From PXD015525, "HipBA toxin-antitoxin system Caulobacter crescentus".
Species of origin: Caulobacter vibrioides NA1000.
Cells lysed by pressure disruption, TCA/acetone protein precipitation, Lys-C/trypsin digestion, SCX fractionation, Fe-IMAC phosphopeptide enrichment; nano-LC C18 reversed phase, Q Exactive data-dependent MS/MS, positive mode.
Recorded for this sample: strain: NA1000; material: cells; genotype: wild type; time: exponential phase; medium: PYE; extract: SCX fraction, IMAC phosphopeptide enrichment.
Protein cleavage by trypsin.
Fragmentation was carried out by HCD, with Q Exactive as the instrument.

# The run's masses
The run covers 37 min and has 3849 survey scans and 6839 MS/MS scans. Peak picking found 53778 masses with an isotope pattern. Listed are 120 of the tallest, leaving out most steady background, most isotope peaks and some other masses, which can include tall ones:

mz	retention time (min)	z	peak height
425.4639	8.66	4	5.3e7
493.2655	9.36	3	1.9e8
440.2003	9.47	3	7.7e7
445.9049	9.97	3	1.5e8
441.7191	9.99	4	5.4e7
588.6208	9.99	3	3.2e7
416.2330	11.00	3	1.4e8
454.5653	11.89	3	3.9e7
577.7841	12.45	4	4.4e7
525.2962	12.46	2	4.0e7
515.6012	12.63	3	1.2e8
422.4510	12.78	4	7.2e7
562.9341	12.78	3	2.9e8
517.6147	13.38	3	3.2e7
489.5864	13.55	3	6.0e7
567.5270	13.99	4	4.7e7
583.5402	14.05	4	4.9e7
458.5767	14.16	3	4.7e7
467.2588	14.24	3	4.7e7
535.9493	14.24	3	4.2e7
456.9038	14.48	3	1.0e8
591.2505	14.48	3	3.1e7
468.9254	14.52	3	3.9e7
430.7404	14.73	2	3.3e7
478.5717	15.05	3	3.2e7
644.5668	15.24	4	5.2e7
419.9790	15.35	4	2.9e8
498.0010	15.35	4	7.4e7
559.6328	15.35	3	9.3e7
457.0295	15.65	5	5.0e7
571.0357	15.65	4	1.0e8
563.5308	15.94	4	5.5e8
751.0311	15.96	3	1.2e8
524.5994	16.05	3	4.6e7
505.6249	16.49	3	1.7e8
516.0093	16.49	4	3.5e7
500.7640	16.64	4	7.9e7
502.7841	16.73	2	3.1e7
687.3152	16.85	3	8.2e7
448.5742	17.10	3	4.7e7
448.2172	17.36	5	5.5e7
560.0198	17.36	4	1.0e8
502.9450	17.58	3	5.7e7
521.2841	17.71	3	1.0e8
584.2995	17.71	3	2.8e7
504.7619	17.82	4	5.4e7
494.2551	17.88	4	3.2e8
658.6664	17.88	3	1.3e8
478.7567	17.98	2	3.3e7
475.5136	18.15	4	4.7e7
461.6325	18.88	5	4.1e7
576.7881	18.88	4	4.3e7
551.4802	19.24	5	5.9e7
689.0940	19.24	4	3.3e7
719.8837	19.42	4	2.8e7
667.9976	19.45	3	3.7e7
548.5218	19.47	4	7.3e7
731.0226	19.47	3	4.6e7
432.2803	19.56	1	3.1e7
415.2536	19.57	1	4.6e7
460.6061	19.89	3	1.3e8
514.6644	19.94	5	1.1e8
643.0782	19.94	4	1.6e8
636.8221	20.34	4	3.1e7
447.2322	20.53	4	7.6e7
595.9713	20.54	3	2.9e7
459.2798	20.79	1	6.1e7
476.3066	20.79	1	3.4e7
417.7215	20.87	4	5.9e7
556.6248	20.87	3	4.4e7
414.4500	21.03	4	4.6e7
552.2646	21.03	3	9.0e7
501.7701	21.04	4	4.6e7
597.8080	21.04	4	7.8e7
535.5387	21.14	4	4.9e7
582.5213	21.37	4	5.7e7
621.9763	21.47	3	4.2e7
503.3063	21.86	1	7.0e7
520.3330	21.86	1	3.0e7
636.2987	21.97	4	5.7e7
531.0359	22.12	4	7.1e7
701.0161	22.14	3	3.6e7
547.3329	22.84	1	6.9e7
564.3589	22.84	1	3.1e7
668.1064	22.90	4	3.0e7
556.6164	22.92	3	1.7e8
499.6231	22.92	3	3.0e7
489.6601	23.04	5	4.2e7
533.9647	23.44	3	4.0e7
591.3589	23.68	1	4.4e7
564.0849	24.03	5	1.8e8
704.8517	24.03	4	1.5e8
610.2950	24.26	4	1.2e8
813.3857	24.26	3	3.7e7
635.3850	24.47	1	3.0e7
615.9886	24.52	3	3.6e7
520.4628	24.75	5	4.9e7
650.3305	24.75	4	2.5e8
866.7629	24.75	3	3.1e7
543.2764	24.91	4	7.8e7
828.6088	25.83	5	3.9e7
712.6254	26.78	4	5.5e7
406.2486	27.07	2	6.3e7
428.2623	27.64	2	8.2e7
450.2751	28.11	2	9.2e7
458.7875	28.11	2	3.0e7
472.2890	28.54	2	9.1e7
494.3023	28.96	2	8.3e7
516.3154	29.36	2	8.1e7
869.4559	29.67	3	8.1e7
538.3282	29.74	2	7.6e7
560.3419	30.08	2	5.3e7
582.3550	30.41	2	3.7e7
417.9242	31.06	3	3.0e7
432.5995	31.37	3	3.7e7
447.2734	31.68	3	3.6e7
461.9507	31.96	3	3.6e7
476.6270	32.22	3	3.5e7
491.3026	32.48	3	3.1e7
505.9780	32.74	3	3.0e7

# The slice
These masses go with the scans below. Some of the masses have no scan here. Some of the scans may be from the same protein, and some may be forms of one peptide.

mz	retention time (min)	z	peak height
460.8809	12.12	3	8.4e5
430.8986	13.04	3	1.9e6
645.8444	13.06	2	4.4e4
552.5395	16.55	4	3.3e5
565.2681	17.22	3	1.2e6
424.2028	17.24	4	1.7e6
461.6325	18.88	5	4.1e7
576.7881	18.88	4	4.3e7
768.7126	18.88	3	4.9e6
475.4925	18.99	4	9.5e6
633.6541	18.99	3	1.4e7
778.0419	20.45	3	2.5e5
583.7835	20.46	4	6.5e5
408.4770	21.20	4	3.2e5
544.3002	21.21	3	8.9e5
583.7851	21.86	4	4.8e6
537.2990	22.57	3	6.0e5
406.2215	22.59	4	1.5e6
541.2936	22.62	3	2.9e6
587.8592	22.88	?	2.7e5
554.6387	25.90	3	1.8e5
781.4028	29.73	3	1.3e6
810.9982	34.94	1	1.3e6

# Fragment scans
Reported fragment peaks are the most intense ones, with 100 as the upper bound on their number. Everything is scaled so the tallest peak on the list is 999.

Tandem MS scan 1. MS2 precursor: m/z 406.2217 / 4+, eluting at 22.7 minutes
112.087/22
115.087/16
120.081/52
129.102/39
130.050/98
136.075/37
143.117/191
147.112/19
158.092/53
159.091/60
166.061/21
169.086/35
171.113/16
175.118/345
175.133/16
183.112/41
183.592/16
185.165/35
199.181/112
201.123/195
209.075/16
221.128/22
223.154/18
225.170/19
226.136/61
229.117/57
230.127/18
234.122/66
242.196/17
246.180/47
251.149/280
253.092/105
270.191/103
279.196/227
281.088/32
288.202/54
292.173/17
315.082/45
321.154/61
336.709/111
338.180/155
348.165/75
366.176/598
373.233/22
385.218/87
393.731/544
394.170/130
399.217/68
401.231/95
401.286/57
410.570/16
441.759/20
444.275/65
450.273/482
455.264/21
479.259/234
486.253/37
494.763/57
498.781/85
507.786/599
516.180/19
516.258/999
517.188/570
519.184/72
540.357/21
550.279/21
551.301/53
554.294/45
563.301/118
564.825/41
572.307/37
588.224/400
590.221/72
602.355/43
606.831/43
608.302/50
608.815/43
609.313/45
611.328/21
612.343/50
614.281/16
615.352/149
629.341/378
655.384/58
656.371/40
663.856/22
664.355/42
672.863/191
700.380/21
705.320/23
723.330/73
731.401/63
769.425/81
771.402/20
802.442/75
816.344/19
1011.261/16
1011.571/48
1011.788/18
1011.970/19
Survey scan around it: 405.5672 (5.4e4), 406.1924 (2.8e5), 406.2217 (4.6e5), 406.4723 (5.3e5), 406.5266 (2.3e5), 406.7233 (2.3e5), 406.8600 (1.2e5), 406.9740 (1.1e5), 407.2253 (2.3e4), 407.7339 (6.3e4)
Labelled peaks: y1 (175.118), y2 (288.202), y3 (401.286), y4++ (279.196), y5++ (336.709), y6++ (393.731), y7++ (450.273), y8++ (507.786), y9++ (572.307), b2 (251.149), b3 (366.176), b3++ (183.592), b4 (479.259), b5 (608.302), b6 (723.330), y1-NH3 (158.092), y2-H2O (270.191), y4-NH3 (540.357), y5-NH3 (655.384), y6-NH3 (769.425), y6-NH3++ (385.218), y7-NH3++ (441.759), y8-H2O++ (498.781), y9-H2O++ (563.301), b3-H2O (348.165), b6-H2O (705.320), a2 (223.154), a3 (338.180), int(DL-CO) (201.123), int(DL) (229.117), int(HD) (253.092), Imm-R-NH3 (112.087)
Best hit: LHDLEDLNDRLLR (very strong)
Source protein: phosphoenolpyruvate--protein phosphotransferase (ptsP, A0A0H3C823)

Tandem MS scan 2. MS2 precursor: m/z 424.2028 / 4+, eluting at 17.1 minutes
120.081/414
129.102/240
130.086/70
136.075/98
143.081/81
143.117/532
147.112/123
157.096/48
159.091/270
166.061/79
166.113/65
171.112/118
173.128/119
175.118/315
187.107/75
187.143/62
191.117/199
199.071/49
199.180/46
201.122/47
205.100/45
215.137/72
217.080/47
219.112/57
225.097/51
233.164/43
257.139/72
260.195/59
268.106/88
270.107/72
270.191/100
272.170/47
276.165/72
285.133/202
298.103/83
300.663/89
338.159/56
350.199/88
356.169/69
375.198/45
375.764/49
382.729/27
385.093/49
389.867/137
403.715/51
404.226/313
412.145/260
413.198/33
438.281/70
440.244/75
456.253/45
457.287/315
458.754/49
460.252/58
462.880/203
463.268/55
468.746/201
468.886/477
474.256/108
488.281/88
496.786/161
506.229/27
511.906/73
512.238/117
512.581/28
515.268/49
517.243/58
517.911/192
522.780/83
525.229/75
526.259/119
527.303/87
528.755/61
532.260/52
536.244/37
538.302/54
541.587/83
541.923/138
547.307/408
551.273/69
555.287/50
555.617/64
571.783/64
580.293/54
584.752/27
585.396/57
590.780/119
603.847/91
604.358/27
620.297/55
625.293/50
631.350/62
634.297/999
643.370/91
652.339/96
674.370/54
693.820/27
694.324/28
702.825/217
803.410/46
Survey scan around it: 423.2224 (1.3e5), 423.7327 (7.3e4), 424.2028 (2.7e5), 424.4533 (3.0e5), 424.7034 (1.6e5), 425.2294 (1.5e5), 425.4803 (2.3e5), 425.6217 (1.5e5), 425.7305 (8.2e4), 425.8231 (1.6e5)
Labelled peaks: y1 (175.118), y3 (375.198), y4 (488.281), y6++ (404.226), y7++ (468.746), y8++ (526.259), y9++ (590.780), y10++ (634.297), y11++ (702.825), y11+++ (468.886), y12+++ (517.911), y13+++ (541.587), b2 (143.081), y10-H2O++ (625.293), y11-H2O++ (693.820), b4-H2O++ (205.100), int(AFH) (356.169), Imm-F (120.081), Imm-Y (136.075), y13+++ M+1 (541.923), y11-H2O++ M+1 (694.324)
Best hit: AAFHSEDEYRLAER (very strong)
Source protein: Dihydroorotase (CCNA_00392, A0A0H3C5S1)

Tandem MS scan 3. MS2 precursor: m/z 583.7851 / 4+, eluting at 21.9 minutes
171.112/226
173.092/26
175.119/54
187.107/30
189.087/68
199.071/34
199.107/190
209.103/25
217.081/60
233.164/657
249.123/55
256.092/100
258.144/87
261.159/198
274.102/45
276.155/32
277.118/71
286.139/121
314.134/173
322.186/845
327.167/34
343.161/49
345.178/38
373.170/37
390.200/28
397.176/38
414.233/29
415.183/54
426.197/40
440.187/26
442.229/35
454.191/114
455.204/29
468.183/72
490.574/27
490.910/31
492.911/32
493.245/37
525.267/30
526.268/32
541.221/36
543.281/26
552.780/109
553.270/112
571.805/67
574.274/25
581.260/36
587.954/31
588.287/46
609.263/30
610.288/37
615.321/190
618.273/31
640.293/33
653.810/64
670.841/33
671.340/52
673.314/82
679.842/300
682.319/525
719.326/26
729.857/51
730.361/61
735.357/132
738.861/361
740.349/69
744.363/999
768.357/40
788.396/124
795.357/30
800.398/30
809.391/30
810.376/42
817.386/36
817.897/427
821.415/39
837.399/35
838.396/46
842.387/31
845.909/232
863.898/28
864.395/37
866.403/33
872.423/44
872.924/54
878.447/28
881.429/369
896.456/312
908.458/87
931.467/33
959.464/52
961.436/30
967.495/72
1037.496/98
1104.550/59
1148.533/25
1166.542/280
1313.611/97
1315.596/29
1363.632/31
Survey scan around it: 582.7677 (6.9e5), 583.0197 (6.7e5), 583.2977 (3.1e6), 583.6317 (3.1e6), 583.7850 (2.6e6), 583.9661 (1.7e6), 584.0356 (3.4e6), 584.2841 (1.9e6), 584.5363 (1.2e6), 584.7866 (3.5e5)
Labelled peaks: y2 (276.155), y7 (896.456), y8 (967.495), y9 (1104.550), y9++ (552.780), y10++ (610.288), y11++ (653.810), y12 (1363.632), y12++ (682.319), y13++ (738.861), y13+++ (492.911), y14++ (788.396), y15++ (845.909), y16++ (881.429), y16+++ (587.954), y18++ (959.464), b2 (199.107), b3 (314.134), b4 (415.183), y2-H2O (258.144), y7-H2O (878.447), y12-H2O++ (673.314), y13-H2O++ (729.857), y15-NH3++ (837.399), y16-H2O++ (872.423), b5-H2O (454.191), b9-H2O (838.396), a2 (171.112), a3 (286.139), int(DTG-H2O) (256.092), int(DTG) (274.102), int(GVAD) (343.161), int(DTGV) (373.170), y13+++ M+1 (493.245), y16+++ M+1 (588.287), y13-H2O++ M+1 (730.361), y16-H2O++ M+1 (872.924)
Best hit: [Formyl]-GIDTGVADVIGSDHAPHTREEK (weak)
Source protein: Dihydroorotase (CCNA_00392, A0A0H3C5S1), if the peptide is right

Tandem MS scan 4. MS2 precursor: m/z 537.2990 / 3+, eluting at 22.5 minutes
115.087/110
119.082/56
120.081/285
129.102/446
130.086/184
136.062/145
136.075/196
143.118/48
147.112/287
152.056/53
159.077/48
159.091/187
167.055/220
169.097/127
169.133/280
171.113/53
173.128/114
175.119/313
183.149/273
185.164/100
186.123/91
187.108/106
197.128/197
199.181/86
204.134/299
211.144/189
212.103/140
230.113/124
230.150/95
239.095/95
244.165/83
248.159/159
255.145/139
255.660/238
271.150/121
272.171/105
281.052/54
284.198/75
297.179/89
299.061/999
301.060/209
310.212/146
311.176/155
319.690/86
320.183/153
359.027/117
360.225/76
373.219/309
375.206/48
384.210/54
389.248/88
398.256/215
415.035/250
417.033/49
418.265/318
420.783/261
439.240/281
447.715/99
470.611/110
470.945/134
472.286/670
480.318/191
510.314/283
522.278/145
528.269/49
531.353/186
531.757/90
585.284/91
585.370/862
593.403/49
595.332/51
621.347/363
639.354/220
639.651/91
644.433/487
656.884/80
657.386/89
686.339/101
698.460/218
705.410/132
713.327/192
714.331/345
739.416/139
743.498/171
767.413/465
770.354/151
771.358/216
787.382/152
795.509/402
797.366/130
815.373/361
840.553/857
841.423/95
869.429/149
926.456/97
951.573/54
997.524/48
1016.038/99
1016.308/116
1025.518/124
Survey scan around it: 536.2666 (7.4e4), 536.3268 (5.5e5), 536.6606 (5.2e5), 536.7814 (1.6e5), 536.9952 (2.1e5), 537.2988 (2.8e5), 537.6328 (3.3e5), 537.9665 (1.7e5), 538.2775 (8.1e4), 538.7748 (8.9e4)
Labelled peaks: y1 (175.119), y2 (272.171), y3 (373.219), y4 (472.286), y5 (585.370), y6 (698.460), y7 (795.509), y7++ (398.256), b4 (528.269), b5 (585.284), b6 (714.331), b7 (815.373), b9 (1025.518), y2-NH3 (255.145), y7-H2O++ (389.248), b7-H2O (797.366), b8-H2O++ (447.715), a6 (686.339), a7 (787.382), a9 (997.524), Imm-W (159.091)
Best hit: GRWQGETPLLVTPR (very strong)
Source protein: FAD/FMN-containing dehydrogenase (CCNA_03500, A0A0H3CD86)
Probably co-isolated: GGRPAVTQPVLLGITK [z=3] - y1 (147.112), y2 (248.159), b3 (271.150), y4 (418.265), b5 (439.240), y5 (531.353), b7 (639.354), y6 (644.433), y7 (743.498), b8 (767.413), y8 (840.553)

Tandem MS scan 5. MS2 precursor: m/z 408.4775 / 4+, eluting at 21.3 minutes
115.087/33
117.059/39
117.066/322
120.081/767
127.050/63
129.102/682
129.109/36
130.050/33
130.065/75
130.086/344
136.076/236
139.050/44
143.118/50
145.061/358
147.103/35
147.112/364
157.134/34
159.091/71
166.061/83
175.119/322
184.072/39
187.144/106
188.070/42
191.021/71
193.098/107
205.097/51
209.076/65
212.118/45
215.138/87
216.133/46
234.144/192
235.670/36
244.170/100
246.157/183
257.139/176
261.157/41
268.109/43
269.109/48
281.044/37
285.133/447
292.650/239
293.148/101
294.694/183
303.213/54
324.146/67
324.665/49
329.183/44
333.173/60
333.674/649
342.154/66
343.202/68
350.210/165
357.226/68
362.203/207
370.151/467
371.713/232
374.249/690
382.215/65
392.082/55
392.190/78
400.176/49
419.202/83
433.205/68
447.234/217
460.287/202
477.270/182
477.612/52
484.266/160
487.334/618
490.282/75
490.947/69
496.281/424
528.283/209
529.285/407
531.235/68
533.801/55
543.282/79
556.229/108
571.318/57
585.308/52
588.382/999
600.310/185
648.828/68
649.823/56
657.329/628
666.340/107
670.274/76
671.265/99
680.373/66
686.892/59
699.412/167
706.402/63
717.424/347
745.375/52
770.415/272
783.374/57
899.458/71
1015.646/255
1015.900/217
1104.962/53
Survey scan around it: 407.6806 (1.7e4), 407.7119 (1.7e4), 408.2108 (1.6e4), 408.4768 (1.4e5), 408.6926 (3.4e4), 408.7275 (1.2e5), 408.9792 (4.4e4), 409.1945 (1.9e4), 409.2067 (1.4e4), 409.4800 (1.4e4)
Labelled peaks: y1 (147.112), y2 (303.213), y3 (374.249), y4 (487.334), y4++ (244.170), y5 (588.382), y5++ (294.694), y6 (717.424), y12++ (686.892), y13+++ (477.270), y14+++ (496.281), b2 (145.061), y1-H2O (129.102), y1-NH3 (130.086), y3-NH3 (357.226), y6-H2O (699.412), y6-H2O++ (350.210), y13-H2O++ (706.402), b2-H2O (127.050), b3-H2O (184.072), b9-H2O (783.374), b9-H2O++ (392.190), a2 (117.066)
Best hit: GSGGSLRGEIETLARK (very strong)
Source protein: phosphoenolpyruvate--protein phosphotransferase (ptsP, A0A0H3C823)

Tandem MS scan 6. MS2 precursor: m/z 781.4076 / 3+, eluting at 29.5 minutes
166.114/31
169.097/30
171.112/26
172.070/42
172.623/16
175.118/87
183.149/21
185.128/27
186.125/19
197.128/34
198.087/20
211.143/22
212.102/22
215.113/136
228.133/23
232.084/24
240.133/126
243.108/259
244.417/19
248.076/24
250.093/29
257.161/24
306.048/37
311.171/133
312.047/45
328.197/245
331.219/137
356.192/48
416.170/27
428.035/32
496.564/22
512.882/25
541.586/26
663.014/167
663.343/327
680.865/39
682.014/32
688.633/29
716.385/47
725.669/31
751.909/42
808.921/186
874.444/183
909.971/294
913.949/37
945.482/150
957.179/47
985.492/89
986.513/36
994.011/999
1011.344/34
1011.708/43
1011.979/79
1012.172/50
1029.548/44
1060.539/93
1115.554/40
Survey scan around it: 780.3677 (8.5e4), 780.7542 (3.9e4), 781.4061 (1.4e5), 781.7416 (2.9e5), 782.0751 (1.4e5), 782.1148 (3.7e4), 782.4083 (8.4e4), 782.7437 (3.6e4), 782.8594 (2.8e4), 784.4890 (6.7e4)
Labelled peaks: y1 (175.118), y2 (331.219), y2++ (166.114), y12++ (680.865), y13++ (716.385), y14++ (751.909), y15++ (808.921), y16++ (874.444), y17++ (909.971), y18++ (945.482), y19++ (994.011), y20++ (1029.548), b2 (171.112), b3 (228.133), b5 (356.192), y3-NH3++ (215.113), y19-NH3++ (985.492), a5 (328.197), int(AP) (169.097), int(GGG) (172.070), int(APA) (240.133), int(GGGA) (243.108), int(APAA) (311.171)
Best hit: LGGGAPAAMNAANEVAVAAFLDRR (very strong)
Source protein: 1-deoxy-D-xylulose 5-phosphate reductoisomerase (dxr, B8GWR7)

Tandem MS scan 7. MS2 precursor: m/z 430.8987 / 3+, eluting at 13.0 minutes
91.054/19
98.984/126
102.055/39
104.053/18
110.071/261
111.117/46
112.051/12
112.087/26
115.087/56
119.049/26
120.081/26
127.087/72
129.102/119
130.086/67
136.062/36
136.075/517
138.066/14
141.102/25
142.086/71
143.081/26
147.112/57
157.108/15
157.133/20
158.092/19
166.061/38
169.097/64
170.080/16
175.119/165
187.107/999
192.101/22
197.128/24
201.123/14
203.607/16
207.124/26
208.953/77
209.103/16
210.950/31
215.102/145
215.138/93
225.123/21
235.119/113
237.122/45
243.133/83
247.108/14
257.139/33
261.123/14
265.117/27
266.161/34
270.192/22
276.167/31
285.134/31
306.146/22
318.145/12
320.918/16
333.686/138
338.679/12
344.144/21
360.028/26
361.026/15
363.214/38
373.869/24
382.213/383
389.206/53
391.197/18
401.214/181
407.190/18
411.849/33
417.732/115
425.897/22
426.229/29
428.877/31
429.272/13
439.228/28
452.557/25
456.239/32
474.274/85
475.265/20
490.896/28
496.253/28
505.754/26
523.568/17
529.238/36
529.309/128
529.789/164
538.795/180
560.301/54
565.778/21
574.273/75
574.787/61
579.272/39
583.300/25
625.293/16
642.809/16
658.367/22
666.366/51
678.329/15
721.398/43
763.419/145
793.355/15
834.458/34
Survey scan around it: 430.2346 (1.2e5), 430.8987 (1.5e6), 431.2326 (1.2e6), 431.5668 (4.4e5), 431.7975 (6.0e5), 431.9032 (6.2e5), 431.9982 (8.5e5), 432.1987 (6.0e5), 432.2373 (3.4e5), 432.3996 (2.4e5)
Labelled peaks: y1 (175.119), y3 (401.214), y4 (529.309), y5 (666.366), y5++ (333.686), y6 (763.419), y6++ (382.213), y7 (834.458), y7++ (417.732), y8++ (474.274), y9++ (538.795), b2 (215.102), b3 (344.144), y1-H2O (157.108), y1-NH3 (158.092), y9-H2O++ (529.789), a2 (187.107), int(AP-CO) (141.102), int(AP) (169.097), int(PH-CO) (207.124), int(EL-CO) (215.138), int(EL-H2O) (225.123), int(PH) (235.119), int(EL) (243.133), int(HK) (266.161), int(PHK) (363.214), Imm-E (102.055), Imm-H (110.071), Imm-R-NH3 (112.087)
Best hit: DVELAPHKPER (very strong)
Source protein: phosphoenolpyruvate--protein phosphotransferase (ptsP, A0A0H3C823)

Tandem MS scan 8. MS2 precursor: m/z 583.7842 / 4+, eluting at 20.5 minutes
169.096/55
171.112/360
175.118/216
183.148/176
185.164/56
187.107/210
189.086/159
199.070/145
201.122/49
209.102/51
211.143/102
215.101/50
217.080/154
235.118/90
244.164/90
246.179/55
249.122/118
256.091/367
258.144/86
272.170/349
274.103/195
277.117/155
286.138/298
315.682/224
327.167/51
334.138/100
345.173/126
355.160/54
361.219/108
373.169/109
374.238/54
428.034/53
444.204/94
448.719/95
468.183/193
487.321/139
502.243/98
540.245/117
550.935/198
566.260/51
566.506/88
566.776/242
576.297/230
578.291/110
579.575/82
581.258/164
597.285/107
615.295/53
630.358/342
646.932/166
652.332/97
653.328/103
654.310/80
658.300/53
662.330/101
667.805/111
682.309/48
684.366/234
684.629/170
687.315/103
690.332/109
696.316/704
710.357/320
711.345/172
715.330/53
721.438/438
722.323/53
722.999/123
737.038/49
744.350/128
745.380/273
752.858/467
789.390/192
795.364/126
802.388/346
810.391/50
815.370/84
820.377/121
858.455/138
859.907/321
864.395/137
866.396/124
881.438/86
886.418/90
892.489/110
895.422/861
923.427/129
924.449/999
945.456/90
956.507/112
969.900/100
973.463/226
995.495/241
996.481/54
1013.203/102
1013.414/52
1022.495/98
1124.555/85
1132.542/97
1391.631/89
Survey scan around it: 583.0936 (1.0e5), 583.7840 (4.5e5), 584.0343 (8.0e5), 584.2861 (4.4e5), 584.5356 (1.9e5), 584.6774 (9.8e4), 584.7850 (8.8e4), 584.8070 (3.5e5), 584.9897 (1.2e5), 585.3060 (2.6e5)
Labelled peaks: y5 (690.332), y7 (924.449), y8 (995.495), y9 (1132.542), y9++ (566.776), y11++ (667.805), y12 (1391.631), y12++ (696.316), y13++ (752.858), y13+++ (502.243), y14++ (802.388), y15++ (859.907), y16++ (895.422), y16+++ (597.285), y18++ (973.463), b2 (171.112), b3 (286.138), b5 (444.204), b18++ (886.418), y12-H2O++ (687.315), b9-H2O (810.391), b16-H2O++ (744.350), a3 (258.144), int(DTG-H2O) (256.091), int(DTG) (274.103), int(DTGV) (373.169)
Best hit: GIDTGVADVIGSDHAPHT[Formyl]REEK (strong)
Source protein: Dihydroorotase (CCNA_00392, A0A0H3C5S1)

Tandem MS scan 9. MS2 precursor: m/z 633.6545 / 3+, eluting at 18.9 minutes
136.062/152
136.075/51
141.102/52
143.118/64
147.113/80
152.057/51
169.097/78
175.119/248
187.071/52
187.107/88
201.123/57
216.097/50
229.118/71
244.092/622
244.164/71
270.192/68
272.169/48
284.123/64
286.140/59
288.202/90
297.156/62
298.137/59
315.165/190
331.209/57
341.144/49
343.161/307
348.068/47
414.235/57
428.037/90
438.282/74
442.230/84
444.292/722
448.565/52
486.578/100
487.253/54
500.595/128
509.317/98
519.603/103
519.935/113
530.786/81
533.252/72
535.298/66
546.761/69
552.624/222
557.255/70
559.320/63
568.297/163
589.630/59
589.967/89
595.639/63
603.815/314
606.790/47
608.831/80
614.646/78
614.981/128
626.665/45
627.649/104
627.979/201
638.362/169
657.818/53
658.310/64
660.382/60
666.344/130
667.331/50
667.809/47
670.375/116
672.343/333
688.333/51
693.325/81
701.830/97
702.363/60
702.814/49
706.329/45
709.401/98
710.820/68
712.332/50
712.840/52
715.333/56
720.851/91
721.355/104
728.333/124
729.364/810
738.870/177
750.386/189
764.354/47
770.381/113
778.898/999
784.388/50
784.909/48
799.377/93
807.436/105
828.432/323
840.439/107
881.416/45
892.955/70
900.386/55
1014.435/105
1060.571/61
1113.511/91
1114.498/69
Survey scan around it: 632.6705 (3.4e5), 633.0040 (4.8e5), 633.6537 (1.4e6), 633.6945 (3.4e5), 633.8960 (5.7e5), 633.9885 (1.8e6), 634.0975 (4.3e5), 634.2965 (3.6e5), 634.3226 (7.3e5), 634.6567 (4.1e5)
Labelled peaks: y1 (175.119), y3 (331.209), y4 (444.292), y5 (559.320), y7 (807.436), y10++ (568.297), y11++ (603.815), y12++ (672.343), y13++ (729.364), y14++ (778.898), y15++ (828.432), y15+++ (552.624), y16++ (892.955), y16+++ (595.639), y17+++ (614.646), b3 (244.092), b4 (343.161), b5 (442.230), b7 (693.325), b11++ (546.761), b14++ (728.333), y13-NH3++ (720.851), y14-NH3++ (770.381), a3 (216.097), a4 (315.165), a5 (414.235), prec-H2O+++ (627.649), prec-NH3+++ (627.979), int(GE) (187.071), int(EV-CO) (201.123), int(EV) (229.118), int(GEV) (286.140), y17+++ M+1 (614.981), y13-NH3++ M+1 (721.355)
Best hit: GGEVVNHAGRDFTDIGVR (very strong)
Source protein: Dihydroorotase (CCNA_00392, A0A0H3C5S1)

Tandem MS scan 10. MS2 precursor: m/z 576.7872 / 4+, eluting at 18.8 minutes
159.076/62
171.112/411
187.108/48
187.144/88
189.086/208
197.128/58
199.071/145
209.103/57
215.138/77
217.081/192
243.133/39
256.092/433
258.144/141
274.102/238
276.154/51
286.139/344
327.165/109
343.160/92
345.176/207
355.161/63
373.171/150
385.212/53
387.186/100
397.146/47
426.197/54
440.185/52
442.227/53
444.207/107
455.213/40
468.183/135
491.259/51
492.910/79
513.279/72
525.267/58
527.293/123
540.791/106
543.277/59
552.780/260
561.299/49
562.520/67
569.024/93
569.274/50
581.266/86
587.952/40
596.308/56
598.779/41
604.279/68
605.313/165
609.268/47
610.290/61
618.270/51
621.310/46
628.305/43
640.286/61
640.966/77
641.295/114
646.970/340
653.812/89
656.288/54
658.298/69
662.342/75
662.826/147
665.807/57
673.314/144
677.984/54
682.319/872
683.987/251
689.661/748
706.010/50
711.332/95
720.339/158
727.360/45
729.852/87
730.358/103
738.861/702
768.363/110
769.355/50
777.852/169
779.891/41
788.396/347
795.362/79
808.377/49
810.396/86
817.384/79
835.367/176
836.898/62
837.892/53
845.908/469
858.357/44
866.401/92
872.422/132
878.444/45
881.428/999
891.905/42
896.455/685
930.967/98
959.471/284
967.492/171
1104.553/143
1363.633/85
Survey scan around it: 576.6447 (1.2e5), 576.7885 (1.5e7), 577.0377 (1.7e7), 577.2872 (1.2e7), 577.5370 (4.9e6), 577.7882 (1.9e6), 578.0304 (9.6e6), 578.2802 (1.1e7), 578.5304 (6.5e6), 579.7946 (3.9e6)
Relative to scan 8, this peptide measures about 27.99 Da lighter. The peaks in common include that scan's b2, b3 and b5. Moved by the same mass, divided by the ion's charge: scan 8's b18++ to 872.422, y5 to 662.342, y7 to 896.455, y8 to 967.492, y9 to 1104.553.
Labelled peaks: y2 (276.154), y4 (561.299), y5 (662.342), y7 (896.455), y8 (967.492), y9 (1104.553), y9++ (552.780), y10++ (610.290), y11++ (653.812), y12 (1363.633), y12++ (682.319), y12+++ (455.213), y13++ (738.861), y13+++ (492.910), y14++ (788.396), y15++ (845.908), y16++ (881.428), y16+++ (587.952), y17++ (930.967), y18++ (959.471), b2 (171.112), b3 (286.139), b4 (387.186), b5 (444.207), b6 (543.277), b18++ (872.422), y7-H2O (878.444), y12-H2O++ (673.314), y13-H2O++ (729.852), y15-H2O++ (836.898), b5-H2O (426.197), b6-H2O (525.267), b8-H2O (711.332), b9-H2O (810.396), a3 (258.144), int(TG) (159.076), int(DT-CO) (189.086), int(DT-H2O) (199.071), int(HA) (209.103), int(DT) (217.081), int(DTG-H2O) (256.092), int(DTG) (274.102), int(GVAD) (343.160), int(DTGV) (373.171), int(GSDH) (397.146), int(PHTRE) (621.310), y13-H2O++ M+1 (730.358)
Best hit: GIDTGVADVIGSDHAPHTREEK (very strong)
Source protein: Dihydroorotase (CCNA_00392, A0A0H3C5S1)

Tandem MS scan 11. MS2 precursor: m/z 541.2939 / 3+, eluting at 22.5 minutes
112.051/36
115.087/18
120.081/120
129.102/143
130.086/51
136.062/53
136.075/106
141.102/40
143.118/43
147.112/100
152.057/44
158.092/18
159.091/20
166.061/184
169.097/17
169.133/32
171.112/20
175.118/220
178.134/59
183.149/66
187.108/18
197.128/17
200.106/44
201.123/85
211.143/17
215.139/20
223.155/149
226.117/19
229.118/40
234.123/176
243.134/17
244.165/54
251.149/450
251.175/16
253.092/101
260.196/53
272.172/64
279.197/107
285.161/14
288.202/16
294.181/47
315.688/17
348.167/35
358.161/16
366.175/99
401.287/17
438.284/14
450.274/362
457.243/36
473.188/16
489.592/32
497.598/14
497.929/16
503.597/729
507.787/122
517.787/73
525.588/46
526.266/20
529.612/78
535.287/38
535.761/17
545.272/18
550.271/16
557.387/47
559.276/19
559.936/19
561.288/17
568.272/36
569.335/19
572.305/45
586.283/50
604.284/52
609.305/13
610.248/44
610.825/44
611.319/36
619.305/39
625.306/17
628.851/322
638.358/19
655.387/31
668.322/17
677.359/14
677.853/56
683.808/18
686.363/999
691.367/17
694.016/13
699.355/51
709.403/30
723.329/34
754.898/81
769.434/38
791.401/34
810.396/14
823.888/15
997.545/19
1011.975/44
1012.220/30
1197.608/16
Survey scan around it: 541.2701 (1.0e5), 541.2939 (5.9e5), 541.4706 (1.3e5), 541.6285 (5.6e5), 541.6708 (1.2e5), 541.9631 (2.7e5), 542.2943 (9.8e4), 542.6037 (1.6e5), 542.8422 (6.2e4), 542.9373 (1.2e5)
Same neutral mass as scan 1, in a different charge state and at about the same time. The peaks in common include that scan's b6, y1, y2, y3, y4++, y7++, y8++ and y9++.
Labelled peaks: y1 (175.118), y2 (288.202), y3 (401.287), y4 (557.387), y4++ (279.197), y7++ (450.274), y8++ (507.787), y9++ (572.305), y10++ (628.851), y11++ (686.363), y12++ (754.898), y12+++ (503.597), b2 (251.149), b3 (366.175), b6 (723.329), y1-NH3 (158.092), y5-NH3 (655.387), y6-NH3 (769.434), y8-NH3 (997.545), y11-H2O++ (677.359), y11-NH3++ (677.853), b3-H2O (348.167), a2 (223.155), prec-H2O+++ (535.287), int(DL-CO) (201.123), int(LE-CO) (215.139), int(DL) (229.118), int(LE) (243.134), int(HD) (253.092), int(DLE) (358.161), int(DLED) (473.188)
Best hit: LHDLEDLNDRLLR (very strong)
Source protein: phosphoenolpyruvate--protein phosphotransferase (ptsP, A0A0H3C823)

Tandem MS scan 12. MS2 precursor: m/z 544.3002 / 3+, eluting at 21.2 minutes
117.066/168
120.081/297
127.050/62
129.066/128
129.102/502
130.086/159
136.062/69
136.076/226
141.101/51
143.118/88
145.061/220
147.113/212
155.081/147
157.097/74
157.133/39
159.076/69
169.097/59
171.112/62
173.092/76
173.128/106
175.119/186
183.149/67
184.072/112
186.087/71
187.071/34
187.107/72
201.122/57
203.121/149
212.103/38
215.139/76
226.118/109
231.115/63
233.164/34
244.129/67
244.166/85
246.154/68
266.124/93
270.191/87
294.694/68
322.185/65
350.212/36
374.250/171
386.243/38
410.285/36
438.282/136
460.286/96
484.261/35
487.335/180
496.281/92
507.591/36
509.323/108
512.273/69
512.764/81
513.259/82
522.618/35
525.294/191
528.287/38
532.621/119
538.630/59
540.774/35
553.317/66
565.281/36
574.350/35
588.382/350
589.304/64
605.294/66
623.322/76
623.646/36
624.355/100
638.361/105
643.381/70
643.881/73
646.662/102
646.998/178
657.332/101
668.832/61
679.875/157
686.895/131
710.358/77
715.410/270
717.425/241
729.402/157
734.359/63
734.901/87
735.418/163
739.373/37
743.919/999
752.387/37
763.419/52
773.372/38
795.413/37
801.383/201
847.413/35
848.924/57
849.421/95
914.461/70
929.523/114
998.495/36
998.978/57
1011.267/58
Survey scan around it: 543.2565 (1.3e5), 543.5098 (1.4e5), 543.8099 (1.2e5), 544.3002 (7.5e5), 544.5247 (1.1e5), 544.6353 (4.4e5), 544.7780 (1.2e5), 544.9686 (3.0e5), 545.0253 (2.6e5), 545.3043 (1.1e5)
Same neutral mass as scan 5, in a different charge state and at about the same time. The peaks in common include that scan's y1, y3, y4, y5, y5++, y6, y12++ and y14+++.
Labelled peaks: y1 (147.113), y3 (374.250), y4 (487.335), y5 (588.382), y5++ (294.694), y6 (717.425), y11++ (643.381), y12++ (686.895), y13++ (715.410), y14++ (743.919), y14+++ (496.281), y15+++ (525.294), b2 (145.061), b9 (801.383), b10 (914.461), y1-H2O (129.102), y1-NH3 (130.086), y6-H2O++ (350.212), b2-H2O (127.050), b3-H2O (184.072), a2 (117.066), y11++ M+1 (643.881)
Best hit: GSGGSLRGEIETLARK (very strong)
Source protein: phosphoenolpyruvate--protein phosphotransferase (ptsP, A0A0H3C823)

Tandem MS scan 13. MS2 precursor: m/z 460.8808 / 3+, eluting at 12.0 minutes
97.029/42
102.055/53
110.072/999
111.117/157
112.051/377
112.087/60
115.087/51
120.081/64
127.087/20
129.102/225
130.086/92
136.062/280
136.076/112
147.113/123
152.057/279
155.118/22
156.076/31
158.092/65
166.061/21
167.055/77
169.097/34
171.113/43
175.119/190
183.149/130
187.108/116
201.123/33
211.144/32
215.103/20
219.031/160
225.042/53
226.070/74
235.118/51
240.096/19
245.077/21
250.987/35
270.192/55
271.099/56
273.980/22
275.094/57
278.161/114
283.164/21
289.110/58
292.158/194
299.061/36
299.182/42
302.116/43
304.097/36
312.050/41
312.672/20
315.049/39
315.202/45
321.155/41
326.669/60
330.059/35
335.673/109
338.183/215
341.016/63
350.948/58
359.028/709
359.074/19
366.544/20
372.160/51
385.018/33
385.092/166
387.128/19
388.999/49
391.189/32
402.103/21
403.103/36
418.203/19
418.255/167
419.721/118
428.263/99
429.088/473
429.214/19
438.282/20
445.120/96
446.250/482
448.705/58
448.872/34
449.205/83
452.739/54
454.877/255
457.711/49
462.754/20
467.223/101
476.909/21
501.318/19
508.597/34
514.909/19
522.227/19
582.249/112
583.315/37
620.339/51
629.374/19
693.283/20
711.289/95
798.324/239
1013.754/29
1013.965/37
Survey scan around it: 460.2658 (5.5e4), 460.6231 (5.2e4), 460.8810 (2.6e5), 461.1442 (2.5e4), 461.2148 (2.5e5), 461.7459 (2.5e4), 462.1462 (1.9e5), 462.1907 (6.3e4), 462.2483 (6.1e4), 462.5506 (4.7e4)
Labelled peaks: y1 (175.119), y2 (338.183), y3 (467.223), y4 (582.249), y5 (711.289), y6 (798.324), b3 (299.182), b4 (446.250), b5 (583.315), b5++ (292.158), b6++ (335.673), b8++ (457.711), b9++ (522.227), y1-NH3 (158.092), y2-NH3 (321.155), y5-H2O (693.283), b6-H2O++ (326.669), b7-H2O++ (391.189), b8-H2O++ (448.705), a4 (418.255), prec-H2O+++ (454.877), Imm-E (102.055), Imm-H (110.072), Imm-R-NH3 (112.087), Imm-F (120.081), Imm-Y (136.076)
Best hit: RAAFHSEDEYR (very strong)
Source protein: Dihydroorotase (CCNA_00392, A0A0H3C5S1)

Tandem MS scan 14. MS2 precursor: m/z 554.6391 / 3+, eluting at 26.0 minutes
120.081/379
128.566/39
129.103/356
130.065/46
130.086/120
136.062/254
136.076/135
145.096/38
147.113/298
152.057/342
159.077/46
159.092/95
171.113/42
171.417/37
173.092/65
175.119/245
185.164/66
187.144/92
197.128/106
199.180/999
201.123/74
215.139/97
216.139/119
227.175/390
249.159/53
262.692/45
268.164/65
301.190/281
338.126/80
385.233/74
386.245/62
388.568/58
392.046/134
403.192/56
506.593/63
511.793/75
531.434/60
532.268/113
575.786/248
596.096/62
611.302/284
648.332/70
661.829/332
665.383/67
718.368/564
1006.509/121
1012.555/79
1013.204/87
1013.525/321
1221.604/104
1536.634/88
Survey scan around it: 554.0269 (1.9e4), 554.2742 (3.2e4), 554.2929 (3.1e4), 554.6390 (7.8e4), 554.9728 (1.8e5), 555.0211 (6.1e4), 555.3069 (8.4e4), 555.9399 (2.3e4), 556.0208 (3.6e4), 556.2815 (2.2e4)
Labelled peaks: y1 (147.113), y8 (1006.509), y9++ (532.268), y10++ (575.786), y11 (1221.604), y11++ (611.302), y12++ (661.829), y13++ (718.368), b2 (227.175), y1-H2O (129.103), y1-NH3 (130.086), a2 (199.180), int(TA-CO) (145.096), int(AS) (159.077), int(TA) (173.092), int(LT-CO) (187.144), int(LT-H2O) (197.128), int(LT) (215.139), Imm-F (120.081), Imm-W (159.092)
Best hit: LILTASGGPFRTWDK (very strong)
Source protein: 1-deoxy-D-xylulose 5-phosphate reductoisomerase (dxr, B8GWR7)

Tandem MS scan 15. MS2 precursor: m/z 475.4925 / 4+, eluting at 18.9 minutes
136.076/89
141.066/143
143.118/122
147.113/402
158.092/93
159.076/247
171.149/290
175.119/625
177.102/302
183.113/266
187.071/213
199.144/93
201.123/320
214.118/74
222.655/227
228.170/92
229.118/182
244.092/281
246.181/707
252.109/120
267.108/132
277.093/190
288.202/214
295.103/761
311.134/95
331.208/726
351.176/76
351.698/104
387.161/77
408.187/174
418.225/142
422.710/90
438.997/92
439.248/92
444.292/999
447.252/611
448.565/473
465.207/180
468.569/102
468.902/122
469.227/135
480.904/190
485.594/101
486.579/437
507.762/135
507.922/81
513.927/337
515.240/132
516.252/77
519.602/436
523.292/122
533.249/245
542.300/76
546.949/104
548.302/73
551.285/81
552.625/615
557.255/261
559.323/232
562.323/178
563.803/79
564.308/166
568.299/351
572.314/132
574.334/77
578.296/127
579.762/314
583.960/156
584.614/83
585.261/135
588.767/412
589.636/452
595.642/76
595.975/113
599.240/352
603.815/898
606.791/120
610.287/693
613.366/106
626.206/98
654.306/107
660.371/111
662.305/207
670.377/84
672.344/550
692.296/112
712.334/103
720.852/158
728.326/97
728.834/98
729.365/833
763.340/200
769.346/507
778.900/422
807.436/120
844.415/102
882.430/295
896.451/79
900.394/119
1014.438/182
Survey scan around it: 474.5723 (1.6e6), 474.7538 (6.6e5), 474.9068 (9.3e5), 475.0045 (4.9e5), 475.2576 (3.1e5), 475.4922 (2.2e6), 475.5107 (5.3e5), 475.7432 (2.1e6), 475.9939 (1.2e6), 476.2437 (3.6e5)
Same neutral mass as scan 9, in a different charge state and at about the same time. Shared peaks include scan 9's y7, y10++, y11++, y12++, y13++, y14++, y15+++ and y16+++.
Labelled peaks: y1 (175.119), y3 (331.208), y4 (444.292), y5 (559.323), y6 (660.371), y7 (807.436), y10++ (568.299), y11++ (603.815), y12++ (672.344), y12+++ (448.565), y13++ (729.365), y13+++ (486.579), y14++ (778.900), y14+++ (519.602), y15+++ (552.625), y16+++ (595.642), b3 (244.092), y1-NH3 (158.092), y13-NH3++ (720.852), b13-NH3++ (662.305), int(VNH) (351.176), y16+++ M+1 (595.975)
Best hit: GGEVVNHAGRDFTDIGVR (very strong)
Source protein: Dihydroorotase (CCNA_00392, A0A0H3C5S1)

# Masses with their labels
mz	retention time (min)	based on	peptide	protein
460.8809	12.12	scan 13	RAAFHSEDEYR	Dihydroorotase (A0A0H3C5S1)
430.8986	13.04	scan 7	DVELAPHKPER	ptsP
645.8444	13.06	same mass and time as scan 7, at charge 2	DVELAPHKPER	ptsP
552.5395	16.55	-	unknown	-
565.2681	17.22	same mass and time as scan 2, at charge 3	AAFHSEDEYRLAER	Dihydroorotase (A0A0H3C5S1)
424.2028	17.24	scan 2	AAFHSEDEYRLAER	Dihydroorotase (A0A0H3C5S1)
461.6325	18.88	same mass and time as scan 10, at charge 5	GIDTGVADVIGSDHAPHTREEK	Dihydroorotase (A0A0H3C5S1)
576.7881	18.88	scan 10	GIDTGVADVIGSDHAPHTREEK	Dihydroorotase (A0A0H3C5S1)
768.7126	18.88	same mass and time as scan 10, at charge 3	GIDTGVADVIGSDHAPHTREEK	Dihydroorotase (A0A0H3C5S1)
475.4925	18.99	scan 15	GGEVVNHAGRDFTDIGVR	Dihydroorotase (A0A0H3C5S1)
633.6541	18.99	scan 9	GGEVVNHAGRDFTDIGVR	Dihydroorotase (A0A0H3C5S1)
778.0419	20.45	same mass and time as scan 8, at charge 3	GIDTGVADVIGSDHAPHT[Formyl]REEK	Dihydroorotase (A0A0H3C5S1)
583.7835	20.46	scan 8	GIDTGVADVIGSDHAPHT[Formyl]REEK	Dihydroorotase (A0A0H3C5S1)
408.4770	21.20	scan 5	GSGGSLRGEIETLARK	ptsP
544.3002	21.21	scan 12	GSGGSLRGEIETLARK	ptsP
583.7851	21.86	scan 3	[Formyl]-GIDTGVADVIGSDHAPHTREEK (uncertain)	Dihydroorotase (A0A0H3C5S1), if the peptide is right
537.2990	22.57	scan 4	GRWQGETPLLVTPR	FAD/FMN-containing dehydrogenase (A0A0H3CD86)
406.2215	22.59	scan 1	LHDLEDLNDRLLR	ptsP
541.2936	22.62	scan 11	LHDLEDLNDRLLR	ptsP
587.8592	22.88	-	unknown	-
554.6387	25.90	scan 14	LILTASGGPFRTWDK	dxr
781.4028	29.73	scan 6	LGGGAPAAMNAANEVAVAAFLDRR	dxr
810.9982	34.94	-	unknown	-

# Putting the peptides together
- Scans 1, 5, 7, 11 and 12: 3 peptides of phosphoenolpyruvate--protein phosphotransferase (ptsP, A0A0H3C823). These scans cover residues 176-186, 307-319 and 734-749 of its 754 residues.
- Scans 2, 8, 9, 10, 13 and 15: 4 peptides of Dihydroorotase (CCNA_00392, A0A0H3C5S1). These scans cover residues 11-28, 177-191 and 293-314 of its 444 residues. Scan 3 may belong here too.
- Scans 6 and 14: 2 peptides of 1-deoxy-D-xylulose 5-phosphate reductoisomerase (dxr, B8GWR7). These scans cover residues 174-188 and 320-343 of its 399 residues.